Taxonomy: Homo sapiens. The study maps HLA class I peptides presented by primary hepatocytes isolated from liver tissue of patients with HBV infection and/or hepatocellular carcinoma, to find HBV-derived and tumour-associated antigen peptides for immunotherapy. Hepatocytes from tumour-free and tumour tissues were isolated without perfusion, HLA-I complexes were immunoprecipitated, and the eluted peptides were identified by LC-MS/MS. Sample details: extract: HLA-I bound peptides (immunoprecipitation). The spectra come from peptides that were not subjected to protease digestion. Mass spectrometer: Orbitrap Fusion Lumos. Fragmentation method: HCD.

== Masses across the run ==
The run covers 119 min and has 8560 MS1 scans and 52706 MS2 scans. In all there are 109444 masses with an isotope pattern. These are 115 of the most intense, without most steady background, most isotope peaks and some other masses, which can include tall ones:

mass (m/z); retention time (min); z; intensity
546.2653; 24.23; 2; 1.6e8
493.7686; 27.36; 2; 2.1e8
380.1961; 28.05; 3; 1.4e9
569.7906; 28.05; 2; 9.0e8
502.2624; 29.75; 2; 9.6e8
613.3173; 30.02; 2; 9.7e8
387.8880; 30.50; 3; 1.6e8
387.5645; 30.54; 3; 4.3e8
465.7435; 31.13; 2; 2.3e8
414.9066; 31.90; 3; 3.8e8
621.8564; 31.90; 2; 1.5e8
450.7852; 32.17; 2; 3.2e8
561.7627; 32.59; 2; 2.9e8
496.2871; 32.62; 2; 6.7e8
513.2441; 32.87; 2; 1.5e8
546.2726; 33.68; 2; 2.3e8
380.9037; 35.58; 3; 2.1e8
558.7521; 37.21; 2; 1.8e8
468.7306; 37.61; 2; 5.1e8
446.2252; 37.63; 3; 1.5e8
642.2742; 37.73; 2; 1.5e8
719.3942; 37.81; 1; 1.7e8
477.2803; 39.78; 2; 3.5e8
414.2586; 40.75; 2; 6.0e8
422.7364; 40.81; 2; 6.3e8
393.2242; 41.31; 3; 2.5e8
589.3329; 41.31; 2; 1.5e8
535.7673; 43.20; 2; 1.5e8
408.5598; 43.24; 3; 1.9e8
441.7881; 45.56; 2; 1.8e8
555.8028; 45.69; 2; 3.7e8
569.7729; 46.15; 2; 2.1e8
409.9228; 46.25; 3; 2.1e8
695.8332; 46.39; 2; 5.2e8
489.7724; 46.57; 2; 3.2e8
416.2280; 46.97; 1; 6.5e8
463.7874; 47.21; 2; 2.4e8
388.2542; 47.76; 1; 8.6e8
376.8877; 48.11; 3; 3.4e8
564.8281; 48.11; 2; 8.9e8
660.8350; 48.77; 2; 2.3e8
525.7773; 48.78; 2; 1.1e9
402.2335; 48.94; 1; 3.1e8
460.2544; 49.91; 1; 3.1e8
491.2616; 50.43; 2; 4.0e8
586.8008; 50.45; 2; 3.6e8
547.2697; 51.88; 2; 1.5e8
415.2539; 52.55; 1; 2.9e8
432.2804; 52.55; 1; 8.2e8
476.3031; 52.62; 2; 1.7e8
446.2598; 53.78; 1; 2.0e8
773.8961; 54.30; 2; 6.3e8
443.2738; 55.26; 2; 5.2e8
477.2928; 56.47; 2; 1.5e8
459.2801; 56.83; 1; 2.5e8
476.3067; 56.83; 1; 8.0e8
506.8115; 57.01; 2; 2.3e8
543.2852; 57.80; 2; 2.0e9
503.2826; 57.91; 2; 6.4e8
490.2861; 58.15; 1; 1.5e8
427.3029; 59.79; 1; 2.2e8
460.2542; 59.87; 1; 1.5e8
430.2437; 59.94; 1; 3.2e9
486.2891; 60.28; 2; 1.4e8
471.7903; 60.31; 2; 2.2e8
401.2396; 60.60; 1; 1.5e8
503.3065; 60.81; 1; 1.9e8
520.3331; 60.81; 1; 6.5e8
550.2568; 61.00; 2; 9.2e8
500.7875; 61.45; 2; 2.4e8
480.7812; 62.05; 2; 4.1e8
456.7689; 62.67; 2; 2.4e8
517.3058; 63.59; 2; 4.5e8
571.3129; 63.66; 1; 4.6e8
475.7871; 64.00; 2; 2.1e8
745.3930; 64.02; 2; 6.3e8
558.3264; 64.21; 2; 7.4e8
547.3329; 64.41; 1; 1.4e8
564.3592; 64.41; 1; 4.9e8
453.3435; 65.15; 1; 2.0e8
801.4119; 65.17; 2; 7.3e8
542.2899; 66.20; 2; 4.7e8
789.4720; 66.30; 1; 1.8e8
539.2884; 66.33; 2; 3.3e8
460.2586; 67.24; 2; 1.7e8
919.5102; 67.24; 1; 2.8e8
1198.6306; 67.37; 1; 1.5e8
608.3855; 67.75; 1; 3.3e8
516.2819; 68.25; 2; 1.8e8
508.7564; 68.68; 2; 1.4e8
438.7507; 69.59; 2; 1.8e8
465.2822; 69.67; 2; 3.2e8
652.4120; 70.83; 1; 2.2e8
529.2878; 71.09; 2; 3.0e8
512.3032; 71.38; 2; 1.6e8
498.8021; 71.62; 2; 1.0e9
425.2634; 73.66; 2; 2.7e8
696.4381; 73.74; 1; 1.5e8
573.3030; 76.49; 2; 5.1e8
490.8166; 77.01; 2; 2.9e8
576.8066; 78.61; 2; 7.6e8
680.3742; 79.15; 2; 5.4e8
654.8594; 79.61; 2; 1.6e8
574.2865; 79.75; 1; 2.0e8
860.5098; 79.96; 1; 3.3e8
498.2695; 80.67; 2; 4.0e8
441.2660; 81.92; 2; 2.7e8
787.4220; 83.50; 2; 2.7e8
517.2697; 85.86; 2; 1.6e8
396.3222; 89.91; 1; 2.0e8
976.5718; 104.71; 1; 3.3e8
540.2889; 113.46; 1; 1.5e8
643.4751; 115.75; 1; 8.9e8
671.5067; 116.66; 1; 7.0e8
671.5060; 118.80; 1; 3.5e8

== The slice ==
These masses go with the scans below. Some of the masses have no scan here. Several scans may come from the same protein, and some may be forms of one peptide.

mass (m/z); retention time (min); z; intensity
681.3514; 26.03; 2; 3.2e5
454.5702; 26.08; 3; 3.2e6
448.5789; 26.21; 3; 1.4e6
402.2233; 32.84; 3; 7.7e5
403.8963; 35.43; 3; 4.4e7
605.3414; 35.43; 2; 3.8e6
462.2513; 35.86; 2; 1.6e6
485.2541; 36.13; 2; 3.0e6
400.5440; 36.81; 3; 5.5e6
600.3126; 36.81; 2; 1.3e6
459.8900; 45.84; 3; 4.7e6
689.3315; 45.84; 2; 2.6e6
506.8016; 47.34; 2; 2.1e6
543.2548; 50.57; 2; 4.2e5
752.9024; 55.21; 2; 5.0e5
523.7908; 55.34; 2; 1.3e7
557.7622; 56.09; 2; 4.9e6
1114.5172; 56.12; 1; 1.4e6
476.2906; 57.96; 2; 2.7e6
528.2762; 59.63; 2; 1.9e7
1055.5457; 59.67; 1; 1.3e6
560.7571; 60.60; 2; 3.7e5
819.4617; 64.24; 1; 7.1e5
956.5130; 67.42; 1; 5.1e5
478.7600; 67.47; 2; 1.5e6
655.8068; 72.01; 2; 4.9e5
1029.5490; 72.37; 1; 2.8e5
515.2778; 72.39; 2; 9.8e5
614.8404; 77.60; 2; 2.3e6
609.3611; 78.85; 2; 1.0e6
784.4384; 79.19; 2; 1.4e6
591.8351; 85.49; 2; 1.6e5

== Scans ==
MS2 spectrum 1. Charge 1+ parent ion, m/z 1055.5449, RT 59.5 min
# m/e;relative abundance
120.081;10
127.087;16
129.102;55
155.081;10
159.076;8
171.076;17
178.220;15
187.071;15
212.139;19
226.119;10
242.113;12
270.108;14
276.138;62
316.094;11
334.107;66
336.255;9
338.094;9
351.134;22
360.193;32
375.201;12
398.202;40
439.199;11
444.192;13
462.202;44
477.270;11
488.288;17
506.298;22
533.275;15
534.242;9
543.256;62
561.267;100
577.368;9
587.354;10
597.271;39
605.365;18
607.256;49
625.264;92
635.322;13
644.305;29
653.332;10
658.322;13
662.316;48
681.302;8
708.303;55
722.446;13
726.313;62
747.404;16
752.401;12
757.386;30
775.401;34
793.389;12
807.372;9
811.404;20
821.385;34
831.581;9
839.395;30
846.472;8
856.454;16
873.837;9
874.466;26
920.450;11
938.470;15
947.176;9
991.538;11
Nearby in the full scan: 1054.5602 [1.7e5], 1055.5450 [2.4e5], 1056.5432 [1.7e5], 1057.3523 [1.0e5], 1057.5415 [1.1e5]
Call: DAM[+15.9949]KYTIVV - 0.99
Peak assignments: b5-CH4SO at 561.267 | b5 at 625.264 | b3 at 334.107 | b6 at 726.313 | b6-H2O at 708.303 | b5-H2O at 607.256 | b6-CH4SO at 662.316 | b4 at 462.202 | b4-CH4SO at 398.202 | a5 at 597.271 | b7-CH4SO at 775.401 | b7-H2O at 821.385 | b7 at 839.395 | b8-CH4SO at 874.466 | int. KYTI at 506.298 | a7 at 811.404 | b2 at 187.071 | b8 at 938.470 | b3-CH4SO at 270.108 | b4-H2O at 444.192 | y6 at 722.446 | b8-H2O at 920.450 | int. M[+15.9949]KY at 439.199 | int. YTIV at 477.270 | a2 at 159.076

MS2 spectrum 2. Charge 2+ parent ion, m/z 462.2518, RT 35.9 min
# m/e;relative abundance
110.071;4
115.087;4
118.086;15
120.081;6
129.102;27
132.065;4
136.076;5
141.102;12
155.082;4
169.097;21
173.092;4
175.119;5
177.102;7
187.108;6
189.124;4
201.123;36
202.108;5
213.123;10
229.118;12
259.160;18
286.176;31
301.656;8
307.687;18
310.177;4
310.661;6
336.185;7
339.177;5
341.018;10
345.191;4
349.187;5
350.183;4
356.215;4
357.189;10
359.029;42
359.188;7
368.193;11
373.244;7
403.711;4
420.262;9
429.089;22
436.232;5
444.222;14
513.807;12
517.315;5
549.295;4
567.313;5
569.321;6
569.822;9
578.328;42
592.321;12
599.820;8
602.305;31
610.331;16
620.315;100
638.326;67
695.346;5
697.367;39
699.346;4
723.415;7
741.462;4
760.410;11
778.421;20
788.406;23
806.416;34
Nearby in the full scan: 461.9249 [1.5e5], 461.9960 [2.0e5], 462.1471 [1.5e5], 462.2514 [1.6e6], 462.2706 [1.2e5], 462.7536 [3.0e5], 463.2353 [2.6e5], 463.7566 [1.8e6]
Call: EARPPSPAV - 0.99
Peak assignments: b6-H2O at 620.315 | b6 at 638.326 | b8 at 806.416 | y3 at 286.176 | b8-H2O at 788.406 | a8 at 778.421 | a6 at 610.331 | y1 at 118.086 | b7^2 at 368.193 | b3 at 357.189 | y7 at 723.415 | b7-H2O^2 at 359.188 | b6-H2O^2 at 310.661 | b3-H2O at 339.177 | b4-H2O at 436.232 | y6 at 567.313 | a2 at 173.092 | y2 at 189.124 | b8^2 at 403.711

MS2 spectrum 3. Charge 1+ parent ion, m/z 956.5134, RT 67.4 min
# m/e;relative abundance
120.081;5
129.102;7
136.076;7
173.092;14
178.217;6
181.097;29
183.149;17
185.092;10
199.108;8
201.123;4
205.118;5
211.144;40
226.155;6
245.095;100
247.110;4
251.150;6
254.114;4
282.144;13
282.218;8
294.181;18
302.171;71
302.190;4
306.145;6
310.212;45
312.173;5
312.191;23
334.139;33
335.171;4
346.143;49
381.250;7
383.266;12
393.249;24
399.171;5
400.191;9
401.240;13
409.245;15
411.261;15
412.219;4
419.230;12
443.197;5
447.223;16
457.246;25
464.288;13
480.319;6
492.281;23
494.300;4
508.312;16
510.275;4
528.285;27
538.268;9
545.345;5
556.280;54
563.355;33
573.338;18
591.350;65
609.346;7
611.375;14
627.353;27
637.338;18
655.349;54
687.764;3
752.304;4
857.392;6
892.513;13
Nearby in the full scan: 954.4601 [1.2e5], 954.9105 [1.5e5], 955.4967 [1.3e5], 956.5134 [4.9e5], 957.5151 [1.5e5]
Call: M[+15.9949]PTPLVPSV - 0.99
Peak assignments: b2 at 245.095 | y3 at 302.171 | b6-CH4SO at 591.350 | b5 at 556.280 | b6 at 655.349 | b3 at 346.143 | int. PLV at 310.212 | b2-CH4SO at 181.097 | a6 at 627.353 | a5 at 528.285 | int. TPL at 312.191 | b5-CH4SO at 492.281 | b6-H2O at 637.338 | int. TPL-H2O at 294.181 | int. PTPLV at 508.312 | int. TPLV at 411.261 | int. PTPL at 409.245 | y6 at 611.375 | precursor-CH4SO at 892.513 | b3-CH4SO at 282.144 | y4 at 401.240 | b5-H2O at 538.268 | b4 at 443.197 | y2 at 205.118 | int. PLVPS at 494.300

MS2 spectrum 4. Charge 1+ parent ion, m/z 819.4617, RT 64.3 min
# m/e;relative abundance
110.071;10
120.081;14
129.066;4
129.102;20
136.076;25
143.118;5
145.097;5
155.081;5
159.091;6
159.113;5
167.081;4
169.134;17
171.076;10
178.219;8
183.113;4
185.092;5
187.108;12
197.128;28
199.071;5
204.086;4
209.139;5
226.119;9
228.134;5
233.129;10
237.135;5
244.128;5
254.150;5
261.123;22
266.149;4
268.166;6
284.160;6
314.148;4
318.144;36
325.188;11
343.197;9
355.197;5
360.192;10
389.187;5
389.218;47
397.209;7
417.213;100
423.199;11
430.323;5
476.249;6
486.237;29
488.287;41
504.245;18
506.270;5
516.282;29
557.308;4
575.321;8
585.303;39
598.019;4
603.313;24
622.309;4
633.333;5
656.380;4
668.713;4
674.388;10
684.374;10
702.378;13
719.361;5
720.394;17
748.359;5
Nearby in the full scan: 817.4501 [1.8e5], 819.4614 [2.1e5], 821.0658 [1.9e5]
Call: VPYGVSVV - 0.95
Peak assignments: b4 at 417.213 | a4 at 389.218 | a5 at 488.287 | b6-H2O at 585.303 | int. PYG at 318.144 | b5 at 516.282 | b2 at 197.128 | imm(Y) at 136.076 | b6 at 603.313 | int. PYGVS at 504.245 | a2 at 169.134 | y7 at 720.394 | b7 at 702.378 | b3 at 360.192 | b7-H2O at 684.374 | a7 at 674.388 | int. GVS-H2O at 226.119 | int. GVSV at 343.197 | a6 at 575.321 | int. GVS at 244.128

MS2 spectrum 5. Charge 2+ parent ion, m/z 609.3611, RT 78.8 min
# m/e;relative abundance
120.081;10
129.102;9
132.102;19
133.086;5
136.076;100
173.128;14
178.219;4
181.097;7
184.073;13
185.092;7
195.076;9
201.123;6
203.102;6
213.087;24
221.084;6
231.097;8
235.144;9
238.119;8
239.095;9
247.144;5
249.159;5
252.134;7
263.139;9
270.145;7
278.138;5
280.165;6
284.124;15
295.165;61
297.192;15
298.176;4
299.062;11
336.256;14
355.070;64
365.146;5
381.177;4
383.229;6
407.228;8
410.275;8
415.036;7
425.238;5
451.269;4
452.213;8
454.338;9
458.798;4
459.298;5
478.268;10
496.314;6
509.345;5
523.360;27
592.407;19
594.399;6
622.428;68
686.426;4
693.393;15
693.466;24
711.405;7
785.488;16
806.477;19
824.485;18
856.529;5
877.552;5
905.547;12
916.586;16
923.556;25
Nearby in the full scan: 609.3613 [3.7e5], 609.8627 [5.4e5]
Call: ETAPAKLIVYL - 0.99
Peak assignments: imm(Y) at 136.076 | int. PAKLIV at 622.428 | y2 at 295.165 | int. PAKLI at 523.360 | b9 at 923.556 | b2-H2O at 213.087 | y1 at 132.102 | b8-H2O at 806.477 | b8 at 824.485 | y8 at 916.586 | b7-H2O at 693.393 | int. PAK at 297.192 | b3-H2O at 284.124 | b9-H2O at 905.547 | int. VY-CO at 235.144 | int. VY at 263.139 | int. KLIV at 454.338 | y7^2 at 410.275 | b5-H2O at 452.213 | b2 at 231.097 | int. TAP-H2O at 252.134 | b7 at 711.405 | int. TAP at 270.145 | a2 at 203.102 | b4-H2O at 381.177 | y8^2 at 458.798

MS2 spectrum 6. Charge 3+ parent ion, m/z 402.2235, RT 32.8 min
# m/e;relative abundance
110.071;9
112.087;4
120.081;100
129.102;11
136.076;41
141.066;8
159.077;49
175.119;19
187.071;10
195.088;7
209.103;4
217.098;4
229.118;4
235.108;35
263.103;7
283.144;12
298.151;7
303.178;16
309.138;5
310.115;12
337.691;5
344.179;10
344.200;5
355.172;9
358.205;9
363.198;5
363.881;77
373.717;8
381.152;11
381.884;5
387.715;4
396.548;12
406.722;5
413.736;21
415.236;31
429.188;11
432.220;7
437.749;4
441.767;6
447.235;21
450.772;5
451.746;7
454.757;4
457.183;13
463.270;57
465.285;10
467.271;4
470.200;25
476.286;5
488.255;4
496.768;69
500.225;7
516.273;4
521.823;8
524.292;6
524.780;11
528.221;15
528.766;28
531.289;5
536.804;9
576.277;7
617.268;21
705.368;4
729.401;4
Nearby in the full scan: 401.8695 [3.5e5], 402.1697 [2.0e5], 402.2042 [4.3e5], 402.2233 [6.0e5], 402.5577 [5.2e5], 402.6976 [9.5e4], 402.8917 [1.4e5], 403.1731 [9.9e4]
Call: DFVRRVEQR - 0.99
Peak assignments: imm(F) at 120.081 | y8^3 at 363.881 | y7-NH3^2 at 463.270 | a2 at 235.108 | y6-NH3^2 at 413.736 | y1 at 175.119 | y2 at 303.178 | precursor-NH3^3 at 396.548 | y8-NH3^2 at 536.804 | b7^2 at 451.746 | b2 at 263.103 | y3 at 432.220 | b5^2 at 337.691 | y4 at 531.289 | y5^2 at 344.200 | imm(R-NH3) at 112.087

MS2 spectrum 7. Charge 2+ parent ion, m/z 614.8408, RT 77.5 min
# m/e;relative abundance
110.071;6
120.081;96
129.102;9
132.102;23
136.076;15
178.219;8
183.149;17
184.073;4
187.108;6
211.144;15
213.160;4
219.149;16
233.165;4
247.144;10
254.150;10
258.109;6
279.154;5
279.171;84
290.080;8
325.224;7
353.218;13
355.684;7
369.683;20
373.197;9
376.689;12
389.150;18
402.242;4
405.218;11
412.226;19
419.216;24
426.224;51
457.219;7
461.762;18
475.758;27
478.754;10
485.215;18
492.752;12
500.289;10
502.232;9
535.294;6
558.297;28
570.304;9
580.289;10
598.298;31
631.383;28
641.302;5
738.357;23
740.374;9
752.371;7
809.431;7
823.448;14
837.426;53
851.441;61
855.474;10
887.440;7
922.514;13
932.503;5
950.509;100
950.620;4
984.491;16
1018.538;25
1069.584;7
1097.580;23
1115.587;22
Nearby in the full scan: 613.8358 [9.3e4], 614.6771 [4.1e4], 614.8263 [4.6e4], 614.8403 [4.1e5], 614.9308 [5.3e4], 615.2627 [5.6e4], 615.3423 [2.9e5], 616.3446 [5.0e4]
Call: LPYSHPGVVFL - 0.99
Peak assignments: b9 at 950.509 | imm(F) at 120.081 | y2 at 279.171 | b8 at 851.441 | b8^2 at 426.224 | b5 at 598.298 | y6 at 631.383 | y10^2 at 558.297 | b9^2 at 475.758 | y9 at 1018.538 | y1 at 132.102 | b10 at 1097.580 | y10 at 1115.587 | int. PYSH at 485.215 | a2 at 183.149 | int. VF-CO at 219.149 | b2 at 211.144 | imm(Y) at 136.076 | a8 at 823.448 | int. PGVV at 353.218 | a9 at 922.514 | b7^2 at 376.689 | int. PGVVF at 500.289 | int. PGV at 254.150 | b5-H2O at 580.289 | y8 at 855.474 | int. VF at 247.144 | a5 at 570.304 | b7 at 752.371 | a10 at 1069.584 | imm(H) at 110.071 | b9-H2O at 932.503

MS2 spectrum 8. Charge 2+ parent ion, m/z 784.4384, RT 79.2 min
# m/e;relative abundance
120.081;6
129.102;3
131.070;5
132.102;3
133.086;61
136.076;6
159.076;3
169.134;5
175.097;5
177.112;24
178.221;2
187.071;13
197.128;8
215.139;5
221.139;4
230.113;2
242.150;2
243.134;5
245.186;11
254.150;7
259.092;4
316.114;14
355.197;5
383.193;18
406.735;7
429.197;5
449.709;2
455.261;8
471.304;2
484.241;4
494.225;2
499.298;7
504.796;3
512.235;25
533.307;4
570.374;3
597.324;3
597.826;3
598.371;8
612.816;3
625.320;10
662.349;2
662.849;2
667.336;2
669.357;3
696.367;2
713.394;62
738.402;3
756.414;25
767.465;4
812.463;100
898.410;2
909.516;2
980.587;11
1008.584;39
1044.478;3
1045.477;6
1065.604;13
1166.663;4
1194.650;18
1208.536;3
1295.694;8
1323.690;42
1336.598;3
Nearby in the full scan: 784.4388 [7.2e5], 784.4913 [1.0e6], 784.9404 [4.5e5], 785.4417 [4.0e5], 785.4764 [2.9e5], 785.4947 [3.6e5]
Call: RTGAIVDVPVGEELL - 0.99
Peak assignments: b8 at 812.463 | b7 at 713.394 | b13 at 1323.690 | b10 at 1008.584 | y7 at 756.414 | int. PVGEE at 512.235 | b12 at 1194.650 | int. PVGE at 383.193 | int. GEE at 316.114 | b11 at 1065.604 | int. GE at 187.071 | y2 at 245.186 | a10 at 980.587 | int. PVGEEL at 625.320 | b6 at 598.371 | b9^2 at 455.261 | int. VP at 197.128 | a13 at 1295.694 | b8^2 at 406.735 | int. PVG at 254.150 | b5 at 499.298 | int. GEEL at 429.197 | int. EL-CO at 215.139 | int. VP-CO at 169.134 | int. EL at 243.134 | int. EE at 259.092 | b11^2 at 533.307 | y1 at 132.102 | b12^2 at 597.826 | b10^2 at 504.796 | int. TG at 159.076 | a6 at 570.374 | y7-H2O at 738.402 | a5 at 471.304 | b7-NH3 at 696.367 | b13^2 13C at 662.849 | int. GAI at 242.150 | b9 at 909.516 | int. TGA at 230.113 | b13^2 at 662.349

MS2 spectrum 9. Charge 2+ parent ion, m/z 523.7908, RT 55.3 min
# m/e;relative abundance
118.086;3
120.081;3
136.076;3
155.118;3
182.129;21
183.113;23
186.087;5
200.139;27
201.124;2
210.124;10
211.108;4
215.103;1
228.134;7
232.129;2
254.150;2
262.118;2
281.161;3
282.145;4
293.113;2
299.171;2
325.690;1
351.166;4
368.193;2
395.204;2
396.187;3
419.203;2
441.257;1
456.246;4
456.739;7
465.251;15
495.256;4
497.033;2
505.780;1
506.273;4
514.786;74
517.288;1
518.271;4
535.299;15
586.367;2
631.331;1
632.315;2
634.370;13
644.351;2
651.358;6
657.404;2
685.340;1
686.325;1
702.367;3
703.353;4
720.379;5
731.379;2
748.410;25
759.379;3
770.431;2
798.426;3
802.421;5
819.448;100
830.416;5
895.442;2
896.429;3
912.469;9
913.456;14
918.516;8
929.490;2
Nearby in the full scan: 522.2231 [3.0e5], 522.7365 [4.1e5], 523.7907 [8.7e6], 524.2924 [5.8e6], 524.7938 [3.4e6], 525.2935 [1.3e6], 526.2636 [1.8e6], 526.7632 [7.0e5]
Call: QVANVRFNV - 0.99
Peak assignments: y7 at 819.448 | precursor-H2O^2 at 514.786 | a2 at 200.139 | y6 at 748.410 | y4 at 535.299 | b8^2 at 465.251 | y5 at 634.370 | b2-H2O at 210.124 | b8-NH3 at 912.469 | y8 at 918.516 | b2 at 228.134 | b8-NH3^2 at 456.739 | b6-NH3 at 651.358 | int. AN at 186.087 | y7-NH3 at 802.421 | b8-H2O^2 at 456.246 | b2-NH3 at 211.108 | b3-NH3 at 282.145 | b5-NH3 at 495.256 | y4-NH3 at 518.271 | b4-NH3 at 396.187 | b7-NH3 at 798.426 | b3-H2O at 281.161 | imm(F) at 120.081 | y1 at 118.086 | y6-NH3 at 731.379 | y2 at 232.129 | int. FN at 262.118 | b3 at 299.171 | b8 at 929.490 | b4-H2O at 395.204 | y2-NH3 at 215.103 | y4-H2O at 517.288 | b6-H2O^2 at 325.690 | int. ANVR at 441.257

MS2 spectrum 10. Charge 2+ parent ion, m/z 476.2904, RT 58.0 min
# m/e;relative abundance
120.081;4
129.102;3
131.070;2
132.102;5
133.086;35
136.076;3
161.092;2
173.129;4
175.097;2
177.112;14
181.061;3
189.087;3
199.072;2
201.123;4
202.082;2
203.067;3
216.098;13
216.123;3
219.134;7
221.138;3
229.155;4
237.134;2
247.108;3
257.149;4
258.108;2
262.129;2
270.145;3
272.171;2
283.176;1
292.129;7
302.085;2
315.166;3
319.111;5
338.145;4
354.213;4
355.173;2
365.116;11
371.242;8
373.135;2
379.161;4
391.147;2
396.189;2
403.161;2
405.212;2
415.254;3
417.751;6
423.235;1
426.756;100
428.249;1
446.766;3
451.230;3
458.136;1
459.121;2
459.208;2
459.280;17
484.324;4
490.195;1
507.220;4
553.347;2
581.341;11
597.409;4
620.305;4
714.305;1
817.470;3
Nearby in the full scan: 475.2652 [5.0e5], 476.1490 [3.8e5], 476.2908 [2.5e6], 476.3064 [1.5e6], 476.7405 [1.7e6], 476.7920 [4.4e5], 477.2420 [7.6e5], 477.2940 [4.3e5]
Call: [-17.0265]-QSRLLPRV - 0.90
Peak assignments: b5 at 581.341 | y3 at 371.242 | b7^2 at 417.751 | b3-NH3 at 338.145 | y4 at 484.324 | y5 at 597.409 | y3-NH3 at 354.213 | b4-NH3 at 451.230 | b2-H2O at 181.061 | b7-NH3 at 817.470 | a5 at 553.347 | b3 at 355.173 | b2 at 199.072

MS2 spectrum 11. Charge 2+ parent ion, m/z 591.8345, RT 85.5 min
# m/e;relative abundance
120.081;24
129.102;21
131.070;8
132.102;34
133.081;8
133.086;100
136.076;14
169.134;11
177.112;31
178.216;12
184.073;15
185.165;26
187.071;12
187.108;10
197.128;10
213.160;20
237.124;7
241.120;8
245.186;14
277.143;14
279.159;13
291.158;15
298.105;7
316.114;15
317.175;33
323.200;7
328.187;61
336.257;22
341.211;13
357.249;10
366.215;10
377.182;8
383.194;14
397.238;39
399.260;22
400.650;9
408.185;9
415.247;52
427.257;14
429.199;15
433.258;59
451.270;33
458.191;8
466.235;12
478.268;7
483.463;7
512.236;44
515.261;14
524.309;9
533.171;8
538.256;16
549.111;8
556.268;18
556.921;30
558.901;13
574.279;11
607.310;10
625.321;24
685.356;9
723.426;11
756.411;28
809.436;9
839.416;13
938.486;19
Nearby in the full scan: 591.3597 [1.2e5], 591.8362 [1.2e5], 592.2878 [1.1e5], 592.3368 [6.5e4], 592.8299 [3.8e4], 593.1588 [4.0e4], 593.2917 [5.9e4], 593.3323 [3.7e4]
Against scan 8, the neutral mass is about 385.21 Da lighter. Shared peaks include scan 8's y1, y2 and y7. Moved by the same mass: scan 8's b6 to 213.160 (b2 here), b7 to 328.187 (b3 here), b8 to 427.257 (b4 here), b9 to 524.309 (b5 here), b12 to 809.436 (b8 here).
Call: IVDVPVGEELL - 0.99
Peak assignments: b3 at 328.187 | y1 at 132.102 | y7 at 756.411 | a2 at 185.165 | a4 at 399.260 | b2 at 213.160 | b9 at 938.486 | y2 at 245.186 | b4 at 427.257 | b5 at 524.309 | b8 at 809.436

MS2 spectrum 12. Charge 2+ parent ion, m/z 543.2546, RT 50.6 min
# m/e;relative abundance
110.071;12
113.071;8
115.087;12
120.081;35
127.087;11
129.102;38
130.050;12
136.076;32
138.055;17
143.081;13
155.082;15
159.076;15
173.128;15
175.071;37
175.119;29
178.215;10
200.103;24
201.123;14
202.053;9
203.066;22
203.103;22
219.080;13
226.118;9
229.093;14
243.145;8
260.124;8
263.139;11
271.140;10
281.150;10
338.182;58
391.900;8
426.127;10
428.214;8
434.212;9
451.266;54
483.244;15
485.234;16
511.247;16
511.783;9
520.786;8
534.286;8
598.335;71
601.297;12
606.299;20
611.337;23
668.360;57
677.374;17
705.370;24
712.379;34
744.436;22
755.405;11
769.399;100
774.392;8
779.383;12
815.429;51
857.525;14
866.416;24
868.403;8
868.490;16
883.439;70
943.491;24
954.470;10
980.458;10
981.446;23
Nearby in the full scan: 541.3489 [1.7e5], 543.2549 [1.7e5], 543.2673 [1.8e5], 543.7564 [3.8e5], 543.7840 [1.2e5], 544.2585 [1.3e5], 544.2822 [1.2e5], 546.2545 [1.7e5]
Call: DSNGNFLYR - 0.99
Peak assignments: y6 at 769.399 | y4 at 598.335 | y7 at 883.439 | y2 at 338.182 | y3 at 451.266 | a2 at 175.071 | imm(F) at 120.081 | y5 at 712.379 | imm(Y) at 136.076 | y1 at 175.119 | y7-NH3 at 866.416 | b2 at 203.066

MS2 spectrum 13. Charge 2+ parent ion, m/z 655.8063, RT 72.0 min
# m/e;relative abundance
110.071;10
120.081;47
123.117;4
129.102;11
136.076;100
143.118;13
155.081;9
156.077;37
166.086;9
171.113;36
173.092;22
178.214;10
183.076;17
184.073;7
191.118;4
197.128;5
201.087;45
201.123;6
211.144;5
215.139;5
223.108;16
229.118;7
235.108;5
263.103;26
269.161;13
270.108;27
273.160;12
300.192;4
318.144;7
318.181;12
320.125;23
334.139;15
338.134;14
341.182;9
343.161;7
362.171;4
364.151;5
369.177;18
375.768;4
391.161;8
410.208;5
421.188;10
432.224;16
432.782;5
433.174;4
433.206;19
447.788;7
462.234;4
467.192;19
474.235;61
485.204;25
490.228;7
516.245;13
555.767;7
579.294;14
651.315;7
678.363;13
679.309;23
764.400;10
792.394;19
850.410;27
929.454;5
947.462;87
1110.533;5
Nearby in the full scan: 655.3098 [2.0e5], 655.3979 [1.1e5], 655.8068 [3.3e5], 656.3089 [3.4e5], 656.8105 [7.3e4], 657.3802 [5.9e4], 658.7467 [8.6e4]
Call: EAYPGDVFYLH - 0.99
Peak assignments: imm(Y) at 136.076 | y8 at 947.462 | y8^2 at 474.235 | imm(F) at 120.081 | b2 at 201.087 | y1 at 156.077 | int. PGD at 270.108 | y7 at 850.410 | int. PGDVFY at 679.309 | a2 at 173.092 | int. PGDV at 369.177 | b2-H2O at 183.076 | y3 at 432.224 | y4 at 579.294 | y2 at 269.161 | int. PGDVF at 516.245 | y5 at 678.363 | imm(H) at 110.071 | int. PG at 155.081 | int. YPG at 318.144 | y9^2 at 555.767 | int. VFY at 410.208 | int. AY at 235.108 | b3 at 364.151 | y9 at 1110.533 | y8-H2O at 929.454 | int. DVF at 362.171 | int. YPGD at 433.174

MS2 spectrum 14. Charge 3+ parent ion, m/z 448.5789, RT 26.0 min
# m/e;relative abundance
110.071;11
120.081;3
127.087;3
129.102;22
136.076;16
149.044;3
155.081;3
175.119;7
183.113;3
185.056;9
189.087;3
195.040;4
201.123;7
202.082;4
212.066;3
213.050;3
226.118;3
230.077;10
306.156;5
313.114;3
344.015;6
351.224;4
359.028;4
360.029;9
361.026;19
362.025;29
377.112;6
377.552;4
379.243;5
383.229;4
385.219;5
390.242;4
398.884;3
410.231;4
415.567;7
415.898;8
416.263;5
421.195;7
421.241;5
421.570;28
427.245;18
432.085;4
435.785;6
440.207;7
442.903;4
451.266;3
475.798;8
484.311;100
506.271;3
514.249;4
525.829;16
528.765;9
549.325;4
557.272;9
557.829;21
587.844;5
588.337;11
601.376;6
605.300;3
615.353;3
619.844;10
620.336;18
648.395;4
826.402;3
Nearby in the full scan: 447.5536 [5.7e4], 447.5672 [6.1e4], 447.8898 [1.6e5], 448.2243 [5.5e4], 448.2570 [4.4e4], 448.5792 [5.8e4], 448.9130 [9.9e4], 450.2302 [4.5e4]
Call: DNM[+15.9949]PLRGKQLR - 0.99
Peak assignments: y8^2 at 484.311 | y9^2 at 557.829 | precursor-CH4SO^3 at 427.245 | y9-CH4SO^2 at 525.829 | b2 at 230.077 | b9^2 at 528.765 | y8-NH3^2 at 475.798 | y1 at 175.119 | b3 at 377.112 | y5 at 601.376 | y7^2 at 435.785 | y3 at 416.263 | y6^2 at 379.243 | precursor-NH3^3 at 442.903 | a2 at 202.082 | b2-NH3 at 213.050 | b2-H2O at 212.066 | b3-CH4SO at 313.114

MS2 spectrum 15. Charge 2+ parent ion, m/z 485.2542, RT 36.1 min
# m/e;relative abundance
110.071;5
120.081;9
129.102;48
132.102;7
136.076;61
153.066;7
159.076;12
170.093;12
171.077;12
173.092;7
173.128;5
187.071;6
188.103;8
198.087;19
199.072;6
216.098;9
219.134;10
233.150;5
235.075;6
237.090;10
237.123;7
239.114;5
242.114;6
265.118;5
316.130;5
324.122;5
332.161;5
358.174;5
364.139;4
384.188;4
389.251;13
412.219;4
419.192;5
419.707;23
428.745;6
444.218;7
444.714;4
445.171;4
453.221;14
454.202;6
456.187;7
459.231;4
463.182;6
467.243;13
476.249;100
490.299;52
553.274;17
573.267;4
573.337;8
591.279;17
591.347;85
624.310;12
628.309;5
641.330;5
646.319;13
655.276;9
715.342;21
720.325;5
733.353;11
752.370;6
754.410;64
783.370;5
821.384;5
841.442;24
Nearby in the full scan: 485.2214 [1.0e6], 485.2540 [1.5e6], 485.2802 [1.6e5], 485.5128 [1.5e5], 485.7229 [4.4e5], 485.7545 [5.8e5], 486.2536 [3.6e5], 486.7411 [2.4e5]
Call: QSYTTRTI - 0.99
Peak assignments: precursor-H2O^2 at 476.249 | y5 at 591.347 | y6 at 754.410 | imm(Y) at 136.076 | y4 at 490.299 | y7 at 841.442 | b7^2 at 419.707 | b2-H2O at 198.087 | y3 at 389.251 | b2 at 216.098 | a2 at 188.103 | y5-H2O at 573.337 | y1 at 132.102 | int. YT-CO at 237.123 | b2-NH3 at 199.072 | b4-NH3 at 463.182 | b7-NH3 at 821.384 | y2 at 233.150 | int. YT at 265.118 | b6-NH3 at 720.325 | y7-H2O^2 at 412.219
Likely co-fragmented peptide: DAKPSFSM[+15.9949]A, charge 2, m/z 485.22; its peaks: b2 at 187.071 | y2 at 237.090 | y3 at 324.122 | b6 at 646.319 | y6 at 655.276 | b7 at 733.353 | y7 at 783.370

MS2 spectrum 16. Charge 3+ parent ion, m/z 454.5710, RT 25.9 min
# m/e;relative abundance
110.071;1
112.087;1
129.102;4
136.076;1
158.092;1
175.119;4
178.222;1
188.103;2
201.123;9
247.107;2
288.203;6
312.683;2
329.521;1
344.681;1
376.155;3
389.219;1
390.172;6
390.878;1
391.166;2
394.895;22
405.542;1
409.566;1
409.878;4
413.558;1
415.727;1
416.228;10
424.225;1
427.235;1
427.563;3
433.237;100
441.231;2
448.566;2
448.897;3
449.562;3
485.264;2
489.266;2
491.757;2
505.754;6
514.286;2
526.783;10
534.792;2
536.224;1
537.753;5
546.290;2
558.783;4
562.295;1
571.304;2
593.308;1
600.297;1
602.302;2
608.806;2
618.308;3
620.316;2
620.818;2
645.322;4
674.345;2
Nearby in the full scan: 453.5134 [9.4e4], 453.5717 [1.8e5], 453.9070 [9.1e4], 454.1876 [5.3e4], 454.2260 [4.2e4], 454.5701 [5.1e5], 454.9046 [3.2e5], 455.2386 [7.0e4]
Call: DLM[+15.9949]RRQEELR - 0.99
Peak assignments: precursor-CH4SO^3 at 433.237 | y9^3 at 416.228 | a2 at 201.123 | y2 at 288.203 | b8^2 at 537.753 | y1 at 175.119 | y8-NH3^2 at 558.783 | precursor-NH3^3 at 448.897 | b3 at 376.155 | precursor-H2O^3 at 448.566 | y7-NH3^2 at 485.264 | y5 at 674.345 | y4 at 546.290 | y6^2 at 415.727 | b5^2 at 344.681 | y1-NH3 at 158.092 | y7^3 at 329.521 | imm(R-NH3) at 112.087

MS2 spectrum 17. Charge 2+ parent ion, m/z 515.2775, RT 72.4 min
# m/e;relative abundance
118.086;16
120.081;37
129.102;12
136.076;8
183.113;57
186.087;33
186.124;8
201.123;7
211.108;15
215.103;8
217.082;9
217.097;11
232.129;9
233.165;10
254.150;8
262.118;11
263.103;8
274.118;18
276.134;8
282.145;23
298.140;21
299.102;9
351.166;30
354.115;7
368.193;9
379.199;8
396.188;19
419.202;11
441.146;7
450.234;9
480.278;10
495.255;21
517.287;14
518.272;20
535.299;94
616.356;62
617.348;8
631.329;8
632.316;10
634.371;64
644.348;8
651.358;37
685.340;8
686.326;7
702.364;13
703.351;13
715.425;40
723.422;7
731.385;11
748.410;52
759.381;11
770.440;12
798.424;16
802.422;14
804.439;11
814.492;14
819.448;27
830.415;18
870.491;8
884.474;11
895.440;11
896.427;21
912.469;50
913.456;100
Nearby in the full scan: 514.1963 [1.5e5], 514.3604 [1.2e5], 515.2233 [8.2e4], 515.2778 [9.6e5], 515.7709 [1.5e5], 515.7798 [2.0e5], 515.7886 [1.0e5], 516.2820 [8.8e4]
Against scan 9, the neutral mass is about 17.03 Da lighter. Recurring here: scan 9's y1, y2, y4, y5, y6 and y7. Shifted by that mass: scan 9's b2 to 211.108, b3 to 282.145, b8 to 912.469.
Call: [-17.0265]-QVANVRFNV - 0.99
Peak assignments: y4 at 535.299 | y5 at 634.371 | a2 at 183.113 | y6 at 748.410 | b8 at 912.469 | imm(F) at 120.081 | b6 at 651.358 | int. AN at 186.087 | y7 at 819.448 | b3 at 282.145 | b5 at 495.255 | y4-NH3 at 518.272 | b4 at 396.188 | y1 at 118.086 | b7 at 798.424 | b2 at 211.108 | y7-NH3 at 802.422 | y4-H2O at 517.287 | y6-NH3 at 731.385 | b8-NH3 at 895.440 | int. FN at 262.118 | a8 at 884.474 | y2 at 232.129 | a4 at 368.193 | y3 at 379.199 | a3 at 254.150 | y2-NH3 at 215.103

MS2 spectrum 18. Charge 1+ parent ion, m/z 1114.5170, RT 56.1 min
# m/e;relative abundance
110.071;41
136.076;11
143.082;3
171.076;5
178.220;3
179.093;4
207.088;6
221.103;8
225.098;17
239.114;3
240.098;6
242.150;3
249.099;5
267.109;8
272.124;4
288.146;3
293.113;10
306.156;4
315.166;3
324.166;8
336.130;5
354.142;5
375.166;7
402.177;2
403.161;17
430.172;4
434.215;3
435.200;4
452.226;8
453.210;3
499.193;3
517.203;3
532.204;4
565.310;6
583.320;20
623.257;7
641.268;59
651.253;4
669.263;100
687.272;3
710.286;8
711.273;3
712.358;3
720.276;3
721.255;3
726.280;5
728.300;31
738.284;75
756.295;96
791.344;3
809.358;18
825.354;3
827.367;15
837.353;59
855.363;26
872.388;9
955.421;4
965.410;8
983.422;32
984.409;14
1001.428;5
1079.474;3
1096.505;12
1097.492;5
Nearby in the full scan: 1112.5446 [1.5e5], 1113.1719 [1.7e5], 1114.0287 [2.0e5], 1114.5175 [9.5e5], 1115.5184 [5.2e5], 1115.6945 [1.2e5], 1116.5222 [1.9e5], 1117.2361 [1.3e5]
Call: [-17.0265]-QQYEHSVQI - 0.99
Peak assignments: b5 at 669.263 | b6 at 756.295 | b6-H2O at 738.284 | a5 at 641.268 | b7-H2O at 837.353 | imm(H) at 110.071 | b8 at 983.422 | a6 at 728.300 | b7 at 855.363 | y5 at 583.320 | int. HS at 225.098 | b3 at 403.161 | a7 at 827.367 | precursor-H2O at 1096.505 | imm(Y) at 136.076 | int. YE at 293.113 | int. HSVQ at 452.226 | int. EH at 267.109 | b8-H2O at 965.410 | int. HSV at 324.166 | a3 at 375.166 | y5-H2O at 565.310 | int. HS-H2O at 207.088 | b2 at 240.098 | int. EHS-H2O at 336.130 | int. EHS at 354.142 | precursor-NH3 at 1097.492 | int. EH-H2O at 249.099 | int. YEH at 430.172 | b5-H2O at 651.253 | a8 at 955.421 | int. HSV-H2O at 306.156 | b4 at 532.204 | y2-H2O at 242.150 | int. EH-CO at 239.114 | int. EHSV at 453.210 | int. SVQ at 315.166 | y6 at 712.358 | int. YEHS at 517.203

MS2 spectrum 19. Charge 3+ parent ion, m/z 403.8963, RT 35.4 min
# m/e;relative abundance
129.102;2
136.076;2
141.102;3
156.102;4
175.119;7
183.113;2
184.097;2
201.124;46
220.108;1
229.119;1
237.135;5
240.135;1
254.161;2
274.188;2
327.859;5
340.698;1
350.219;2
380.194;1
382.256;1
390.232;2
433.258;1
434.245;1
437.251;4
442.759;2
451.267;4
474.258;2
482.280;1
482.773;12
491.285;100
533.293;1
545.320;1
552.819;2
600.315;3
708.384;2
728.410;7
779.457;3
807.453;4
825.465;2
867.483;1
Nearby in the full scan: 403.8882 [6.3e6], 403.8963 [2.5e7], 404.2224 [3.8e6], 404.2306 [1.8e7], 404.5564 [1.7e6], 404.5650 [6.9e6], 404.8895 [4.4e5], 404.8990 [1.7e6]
Call: DIPRKYYVR - 0.99
Peak assignments: y7^2 at 491.285 | a2 at 201.124 | y7-NH3^2 at 482.773 | y1 at 175.119 | y5 at 728.410 | y7^3 at 327.859 | y3 at 437.251 | int. PRKYYV at 807.453 | y4 at 600.315 | int. PR at 254.161 | int. PRKYY at 708.384 | y6^2 at 442.759 | imm(Y) at 136.076 | y2 at 274.188 | y6-NH3 at 867.483 | int. PRK at 382.256 | y6-NH3^2 at 434.245 | b2 at 229.119 | int. PRKY at 545.320

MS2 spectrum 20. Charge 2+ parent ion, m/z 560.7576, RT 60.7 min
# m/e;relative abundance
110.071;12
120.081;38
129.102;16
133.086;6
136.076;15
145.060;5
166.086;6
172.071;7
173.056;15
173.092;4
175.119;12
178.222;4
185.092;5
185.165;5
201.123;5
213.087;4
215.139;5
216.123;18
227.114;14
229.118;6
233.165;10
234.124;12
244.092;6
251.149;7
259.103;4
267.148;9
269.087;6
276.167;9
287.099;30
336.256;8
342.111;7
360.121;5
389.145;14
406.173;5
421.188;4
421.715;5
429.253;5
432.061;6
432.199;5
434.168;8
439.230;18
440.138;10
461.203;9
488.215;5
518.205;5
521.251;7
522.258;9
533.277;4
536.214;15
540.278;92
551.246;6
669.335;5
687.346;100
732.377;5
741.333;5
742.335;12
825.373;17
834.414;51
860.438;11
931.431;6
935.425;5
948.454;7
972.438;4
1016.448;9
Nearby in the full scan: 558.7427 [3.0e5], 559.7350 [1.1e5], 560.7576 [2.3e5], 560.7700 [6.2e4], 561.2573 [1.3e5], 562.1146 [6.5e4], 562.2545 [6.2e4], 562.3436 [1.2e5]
Call: DGNFFTYTR - 0.99
Peak assignments: y5 at 687.346 | y4 at 540.278 | y6 at 834.414 | imm(F) at 120.081 | b3 at 287.099 | y3 at 439.230 | imm(Y) at 136.076 | b2 at 173.056 | y1 at 175.119 | y2 at 276.167 | b4 at 434.168 | int. GN at 172.071 | y7 at 948.454 | b3-H2O at 269.087 | y7-NH3 at 931.431 | a4 at 406.173 | a2 at 145.060 | y5-H2O at 669.335 | a3 at 259.103

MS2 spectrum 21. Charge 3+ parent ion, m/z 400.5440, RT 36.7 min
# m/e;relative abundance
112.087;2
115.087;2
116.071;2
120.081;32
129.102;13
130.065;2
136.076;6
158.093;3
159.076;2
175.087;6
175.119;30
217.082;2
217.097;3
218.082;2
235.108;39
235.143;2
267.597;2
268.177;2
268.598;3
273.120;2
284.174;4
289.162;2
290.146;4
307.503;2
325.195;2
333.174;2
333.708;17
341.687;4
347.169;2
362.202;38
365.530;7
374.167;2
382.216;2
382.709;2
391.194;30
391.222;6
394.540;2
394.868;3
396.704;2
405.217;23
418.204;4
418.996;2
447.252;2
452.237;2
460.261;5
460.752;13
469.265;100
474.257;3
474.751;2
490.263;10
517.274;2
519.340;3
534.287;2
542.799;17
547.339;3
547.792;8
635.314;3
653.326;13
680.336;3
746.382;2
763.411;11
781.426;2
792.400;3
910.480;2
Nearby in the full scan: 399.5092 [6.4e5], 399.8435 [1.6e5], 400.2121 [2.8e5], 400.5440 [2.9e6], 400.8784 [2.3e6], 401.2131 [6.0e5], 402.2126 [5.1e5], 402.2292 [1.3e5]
Call: DFKRYVTDR - 0.99
Peak assignments: y7^2 at 469.265 | a2 at 235.108 | y8^3 at 362.202 | imm(F) at 120.081 | b3 at 391.194 | y1 at 175.119 | b6^2 at 405.217 | y8^2 at 542.799 | y7-NH3^2 at 460.752 | y5 at 653.326 | y4 at 490.263 | imm(Y) at 136.076 | y7-H2O^2 at 460.261 | y2 at 290.146 | int. KRYV at 547.339 | precursor-NH3^3 at 394.868 | y5-H2O at 635.314 | b6-NH3 at 792.400 | y1-NH3 at 158.093 | y2-NH3 at 273.120 | y8-NH3^2 at 534.287 | b6-NH3^2 at 396.704 | imm(R-NH3) at 112.087 | b3-NH3 at 374.167 | precursor-H2O^3 at 394.540 | b5-NH3^2 at 347.169 | b7 at 910.480 | int. TD at 217.082

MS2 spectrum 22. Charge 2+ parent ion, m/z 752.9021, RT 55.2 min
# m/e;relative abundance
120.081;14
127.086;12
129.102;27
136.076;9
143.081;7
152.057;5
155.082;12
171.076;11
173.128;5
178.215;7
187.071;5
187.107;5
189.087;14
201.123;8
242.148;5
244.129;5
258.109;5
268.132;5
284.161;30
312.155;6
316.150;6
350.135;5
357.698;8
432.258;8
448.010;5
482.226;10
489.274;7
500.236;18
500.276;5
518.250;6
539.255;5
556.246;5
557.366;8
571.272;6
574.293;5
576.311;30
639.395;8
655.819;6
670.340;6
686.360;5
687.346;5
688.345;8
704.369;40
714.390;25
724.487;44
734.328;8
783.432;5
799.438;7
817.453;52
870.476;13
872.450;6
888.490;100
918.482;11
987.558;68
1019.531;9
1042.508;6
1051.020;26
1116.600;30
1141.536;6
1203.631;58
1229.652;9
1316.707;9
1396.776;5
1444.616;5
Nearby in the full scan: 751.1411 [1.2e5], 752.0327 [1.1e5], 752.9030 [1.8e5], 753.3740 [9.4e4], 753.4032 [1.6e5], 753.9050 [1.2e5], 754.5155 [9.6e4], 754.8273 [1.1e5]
Call: STISEVALQSGRGTV - 0.99
Peak assignments: y9 at 888.490 | y10 at 987.558 | y12 at 1203.631 | y8 at 817.453 | y7 at 704.369 | b3-H2O at 284.161 | y11 at 1116.600 | y6 at 576.311 | b5-H2O at 500.236 | b2 at 189.087 | y9-H2O at 870.476 | b2-H2O at 171.076 | b12 at 1229.652 | y13 at 1316.707 | y2-H2O at 201.123 | b7 at 688.345 | y4 at 432.258 | y8-H2O at 799.438 | y5 at 489.274 | int. SEV at 316.150 | b5 at 518.250 | b7-H2O at 670.340 | b8-H2O at 783.432 | y7-H2O at 686.360 | int. LQ at 242.148 | y7-NH3 at 687.346

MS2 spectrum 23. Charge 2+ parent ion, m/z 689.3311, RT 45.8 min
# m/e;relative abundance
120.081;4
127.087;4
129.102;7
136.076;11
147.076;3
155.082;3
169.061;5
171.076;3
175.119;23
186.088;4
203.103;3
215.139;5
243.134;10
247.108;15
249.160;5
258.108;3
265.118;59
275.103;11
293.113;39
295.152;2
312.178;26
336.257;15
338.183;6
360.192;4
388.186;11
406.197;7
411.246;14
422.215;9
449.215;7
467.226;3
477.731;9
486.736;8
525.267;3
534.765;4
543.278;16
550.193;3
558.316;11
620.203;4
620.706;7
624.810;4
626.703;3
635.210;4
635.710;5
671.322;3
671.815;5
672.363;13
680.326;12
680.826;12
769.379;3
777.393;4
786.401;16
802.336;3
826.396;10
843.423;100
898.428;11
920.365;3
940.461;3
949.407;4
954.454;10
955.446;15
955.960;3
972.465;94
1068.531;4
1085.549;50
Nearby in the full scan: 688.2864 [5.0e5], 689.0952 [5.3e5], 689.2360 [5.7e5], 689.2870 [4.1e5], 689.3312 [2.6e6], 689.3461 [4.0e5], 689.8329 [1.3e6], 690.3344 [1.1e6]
Call: EYLEGNNFVHR - 0.99
Peak assignments: y7 at 843.423 | y8 at 972.465 | a2 at 265.118 | y9 at 1085.549 | b2 at 293.113 | y2 at 312.178 | y1 at 175.119 | y9^2 at 543.278 | y6 at 786.401 | y8-NH3 at 955.446 | y3 at 411.246 | y5 at 672.363 | precursor-H2O^2 13C at 680.826 | precursor-H2O^2 at 680.326 | y4 at 558.316 | imm(Y) at 136.076 | b2-H2O at 275.103 | b3-H2O at 388.186 | y7-NH3 at 826.396 | int. LE at 243.134 | y8-H2O at 954.454 | y8-H2O^2 at 477.731 | y7^2 at 422.215 | y8^2 at 486.736 | b3 at 406.197 | int. LE-CO at 215.139 | y9-NH3^2 at 534.765 | imm(F) at 120.081 | y9-NH3 at 1068.531 | y10^2 at 624.810 | b8-H2O at 949.407 | b7-H2O at 802.336 | y6-NH3 at 769.379 | y2-NH3 at 295.152

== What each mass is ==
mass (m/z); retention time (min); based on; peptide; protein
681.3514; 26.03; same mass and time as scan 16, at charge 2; DLM[+15.9949]RRQEELR; NONO (or a close relative)
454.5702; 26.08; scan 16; DLM[+15.9949]RRQEELR; NONO (or a close relative)
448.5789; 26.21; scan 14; DNM[+15.9949]PLRGKQLR; NONO
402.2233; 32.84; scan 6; DFVRRVEQR; TRIO (or a close relative)
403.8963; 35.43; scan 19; DIPRKYYVR; SEC14L2
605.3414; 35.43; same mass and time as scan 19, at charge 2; DIPRKYYVR; SEC14L2
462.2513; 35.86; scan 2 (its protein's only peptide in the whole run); EARPPSPAV; TMEM132E (rests on one peptide)
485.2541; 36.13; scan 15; QSYTTRTI; ITSN2
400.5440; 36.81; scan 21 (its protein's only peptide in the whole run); DFKRYVTDR; TFB2M (rests on one peptide)
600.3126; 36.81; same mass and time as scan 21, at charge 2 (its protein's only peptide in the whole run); DFKRYVTDR; TFB2M (rests on one peptide)
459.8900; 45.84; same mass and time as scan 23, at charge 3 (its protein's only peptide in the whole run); EYLEGNNFVHR; CSK (rests on one peptide)
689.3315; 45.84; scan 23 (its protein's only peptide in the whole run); EYLEGNNFVHR; CSK (rests on one peptide)
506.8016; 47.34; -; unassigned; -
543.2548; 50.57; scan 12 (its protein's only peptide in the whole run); DSNGNFLYR; NGRN (rests on one peptide)
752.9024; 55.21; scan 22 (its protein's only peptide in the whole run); STISEVALQSGRGTV; COX15 (rests on one peptide)
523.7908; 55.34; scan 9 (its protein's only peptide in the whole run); QVANVRFNV; PPP2R1B (rests on one peptide)
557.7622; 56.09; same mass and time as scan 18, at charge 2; [-17.0265]-QQYEHSVQI; SEC14L2
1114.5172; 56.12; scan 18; [-17.0265]-QQYEHSVQI; SEC14L2
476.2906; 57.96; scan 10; [-17.0265]-QSRLLPRV; TRIO
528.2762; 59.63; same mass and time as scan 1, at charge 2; DAM[+15.9949]KYTIVV; ATP5F1A
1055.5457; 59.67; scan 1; DAM[+15.9949]KYTIVV; ATP5F1A
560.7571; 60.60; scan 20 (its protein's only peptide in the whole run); DGNFFTYTR; ALDH1A1 (rests on one peptide)
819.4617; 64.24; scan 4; VPYGVSVV; FAM110A
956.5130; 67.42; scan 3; M[+15.9949]PTPLVPSV; ITSN2
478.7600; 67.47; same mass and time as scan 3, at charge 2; M[+15.9949]PTPLVPSV; ITSN2
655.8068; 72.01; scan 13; EAYPGDVFYLH; ATP5F1A
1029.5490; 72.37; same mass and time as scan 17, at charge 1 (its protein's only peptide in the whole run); [-17.0265]-QVANVRFNV; PPP2R1B (rests on one peptide)
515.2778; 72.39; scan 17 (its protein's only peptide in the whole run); [-17.0265]-QVANVRFNV; PPP2R1B (rests on one peptide)
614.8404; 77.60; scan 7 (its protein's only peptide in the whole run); LPYSHPGVVFL; ABCA7 (rests on one peptide)
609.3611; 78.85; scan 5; ETAPAKLIVYL; THTPA
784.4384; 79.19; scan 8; RTGAIVDVPVGEELL; ATP5F1A
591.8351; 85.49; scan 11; IVDVPVGEELL; ATP5F1A

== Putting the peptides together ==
- Scans 1, 8, 11 and 13: 4 peptides of ATP synthase F(1) complex subunit alpha, mitochondrial (ATP5F1A, P25705). These scans cover residues 133-147, 267-275 and 335-345 of its 553 residues.
- Scans 3 and 15: 2 peptides of Intersectin-2 (ITSN2, Q9NZM3). These scans cover residues 154-162 and 1601-1608 of its 1697 residues.
- Scans 6 and 10: 2 peptides of Triple functional domain protein (TRIO, O75962). These scans cover residues 658-666 and 3090-3097 of its 3097 residues. 1 of the peptides could also come from a close relative.
- Scans 14 and 16: 2 peptides of Non-POU domain-containing octamer-binding protein (NONO, Q15233). These scans cover residues 130-140 and 315-324 of its 471 residues. 1 of the peptides could also come from a close relative.
- Scans 18 and 19: 2 peptides of SEC14-like protein 2 (SEC14L2, O76054). These scans cover residues 263-271 and 276-284 of its 403 residues.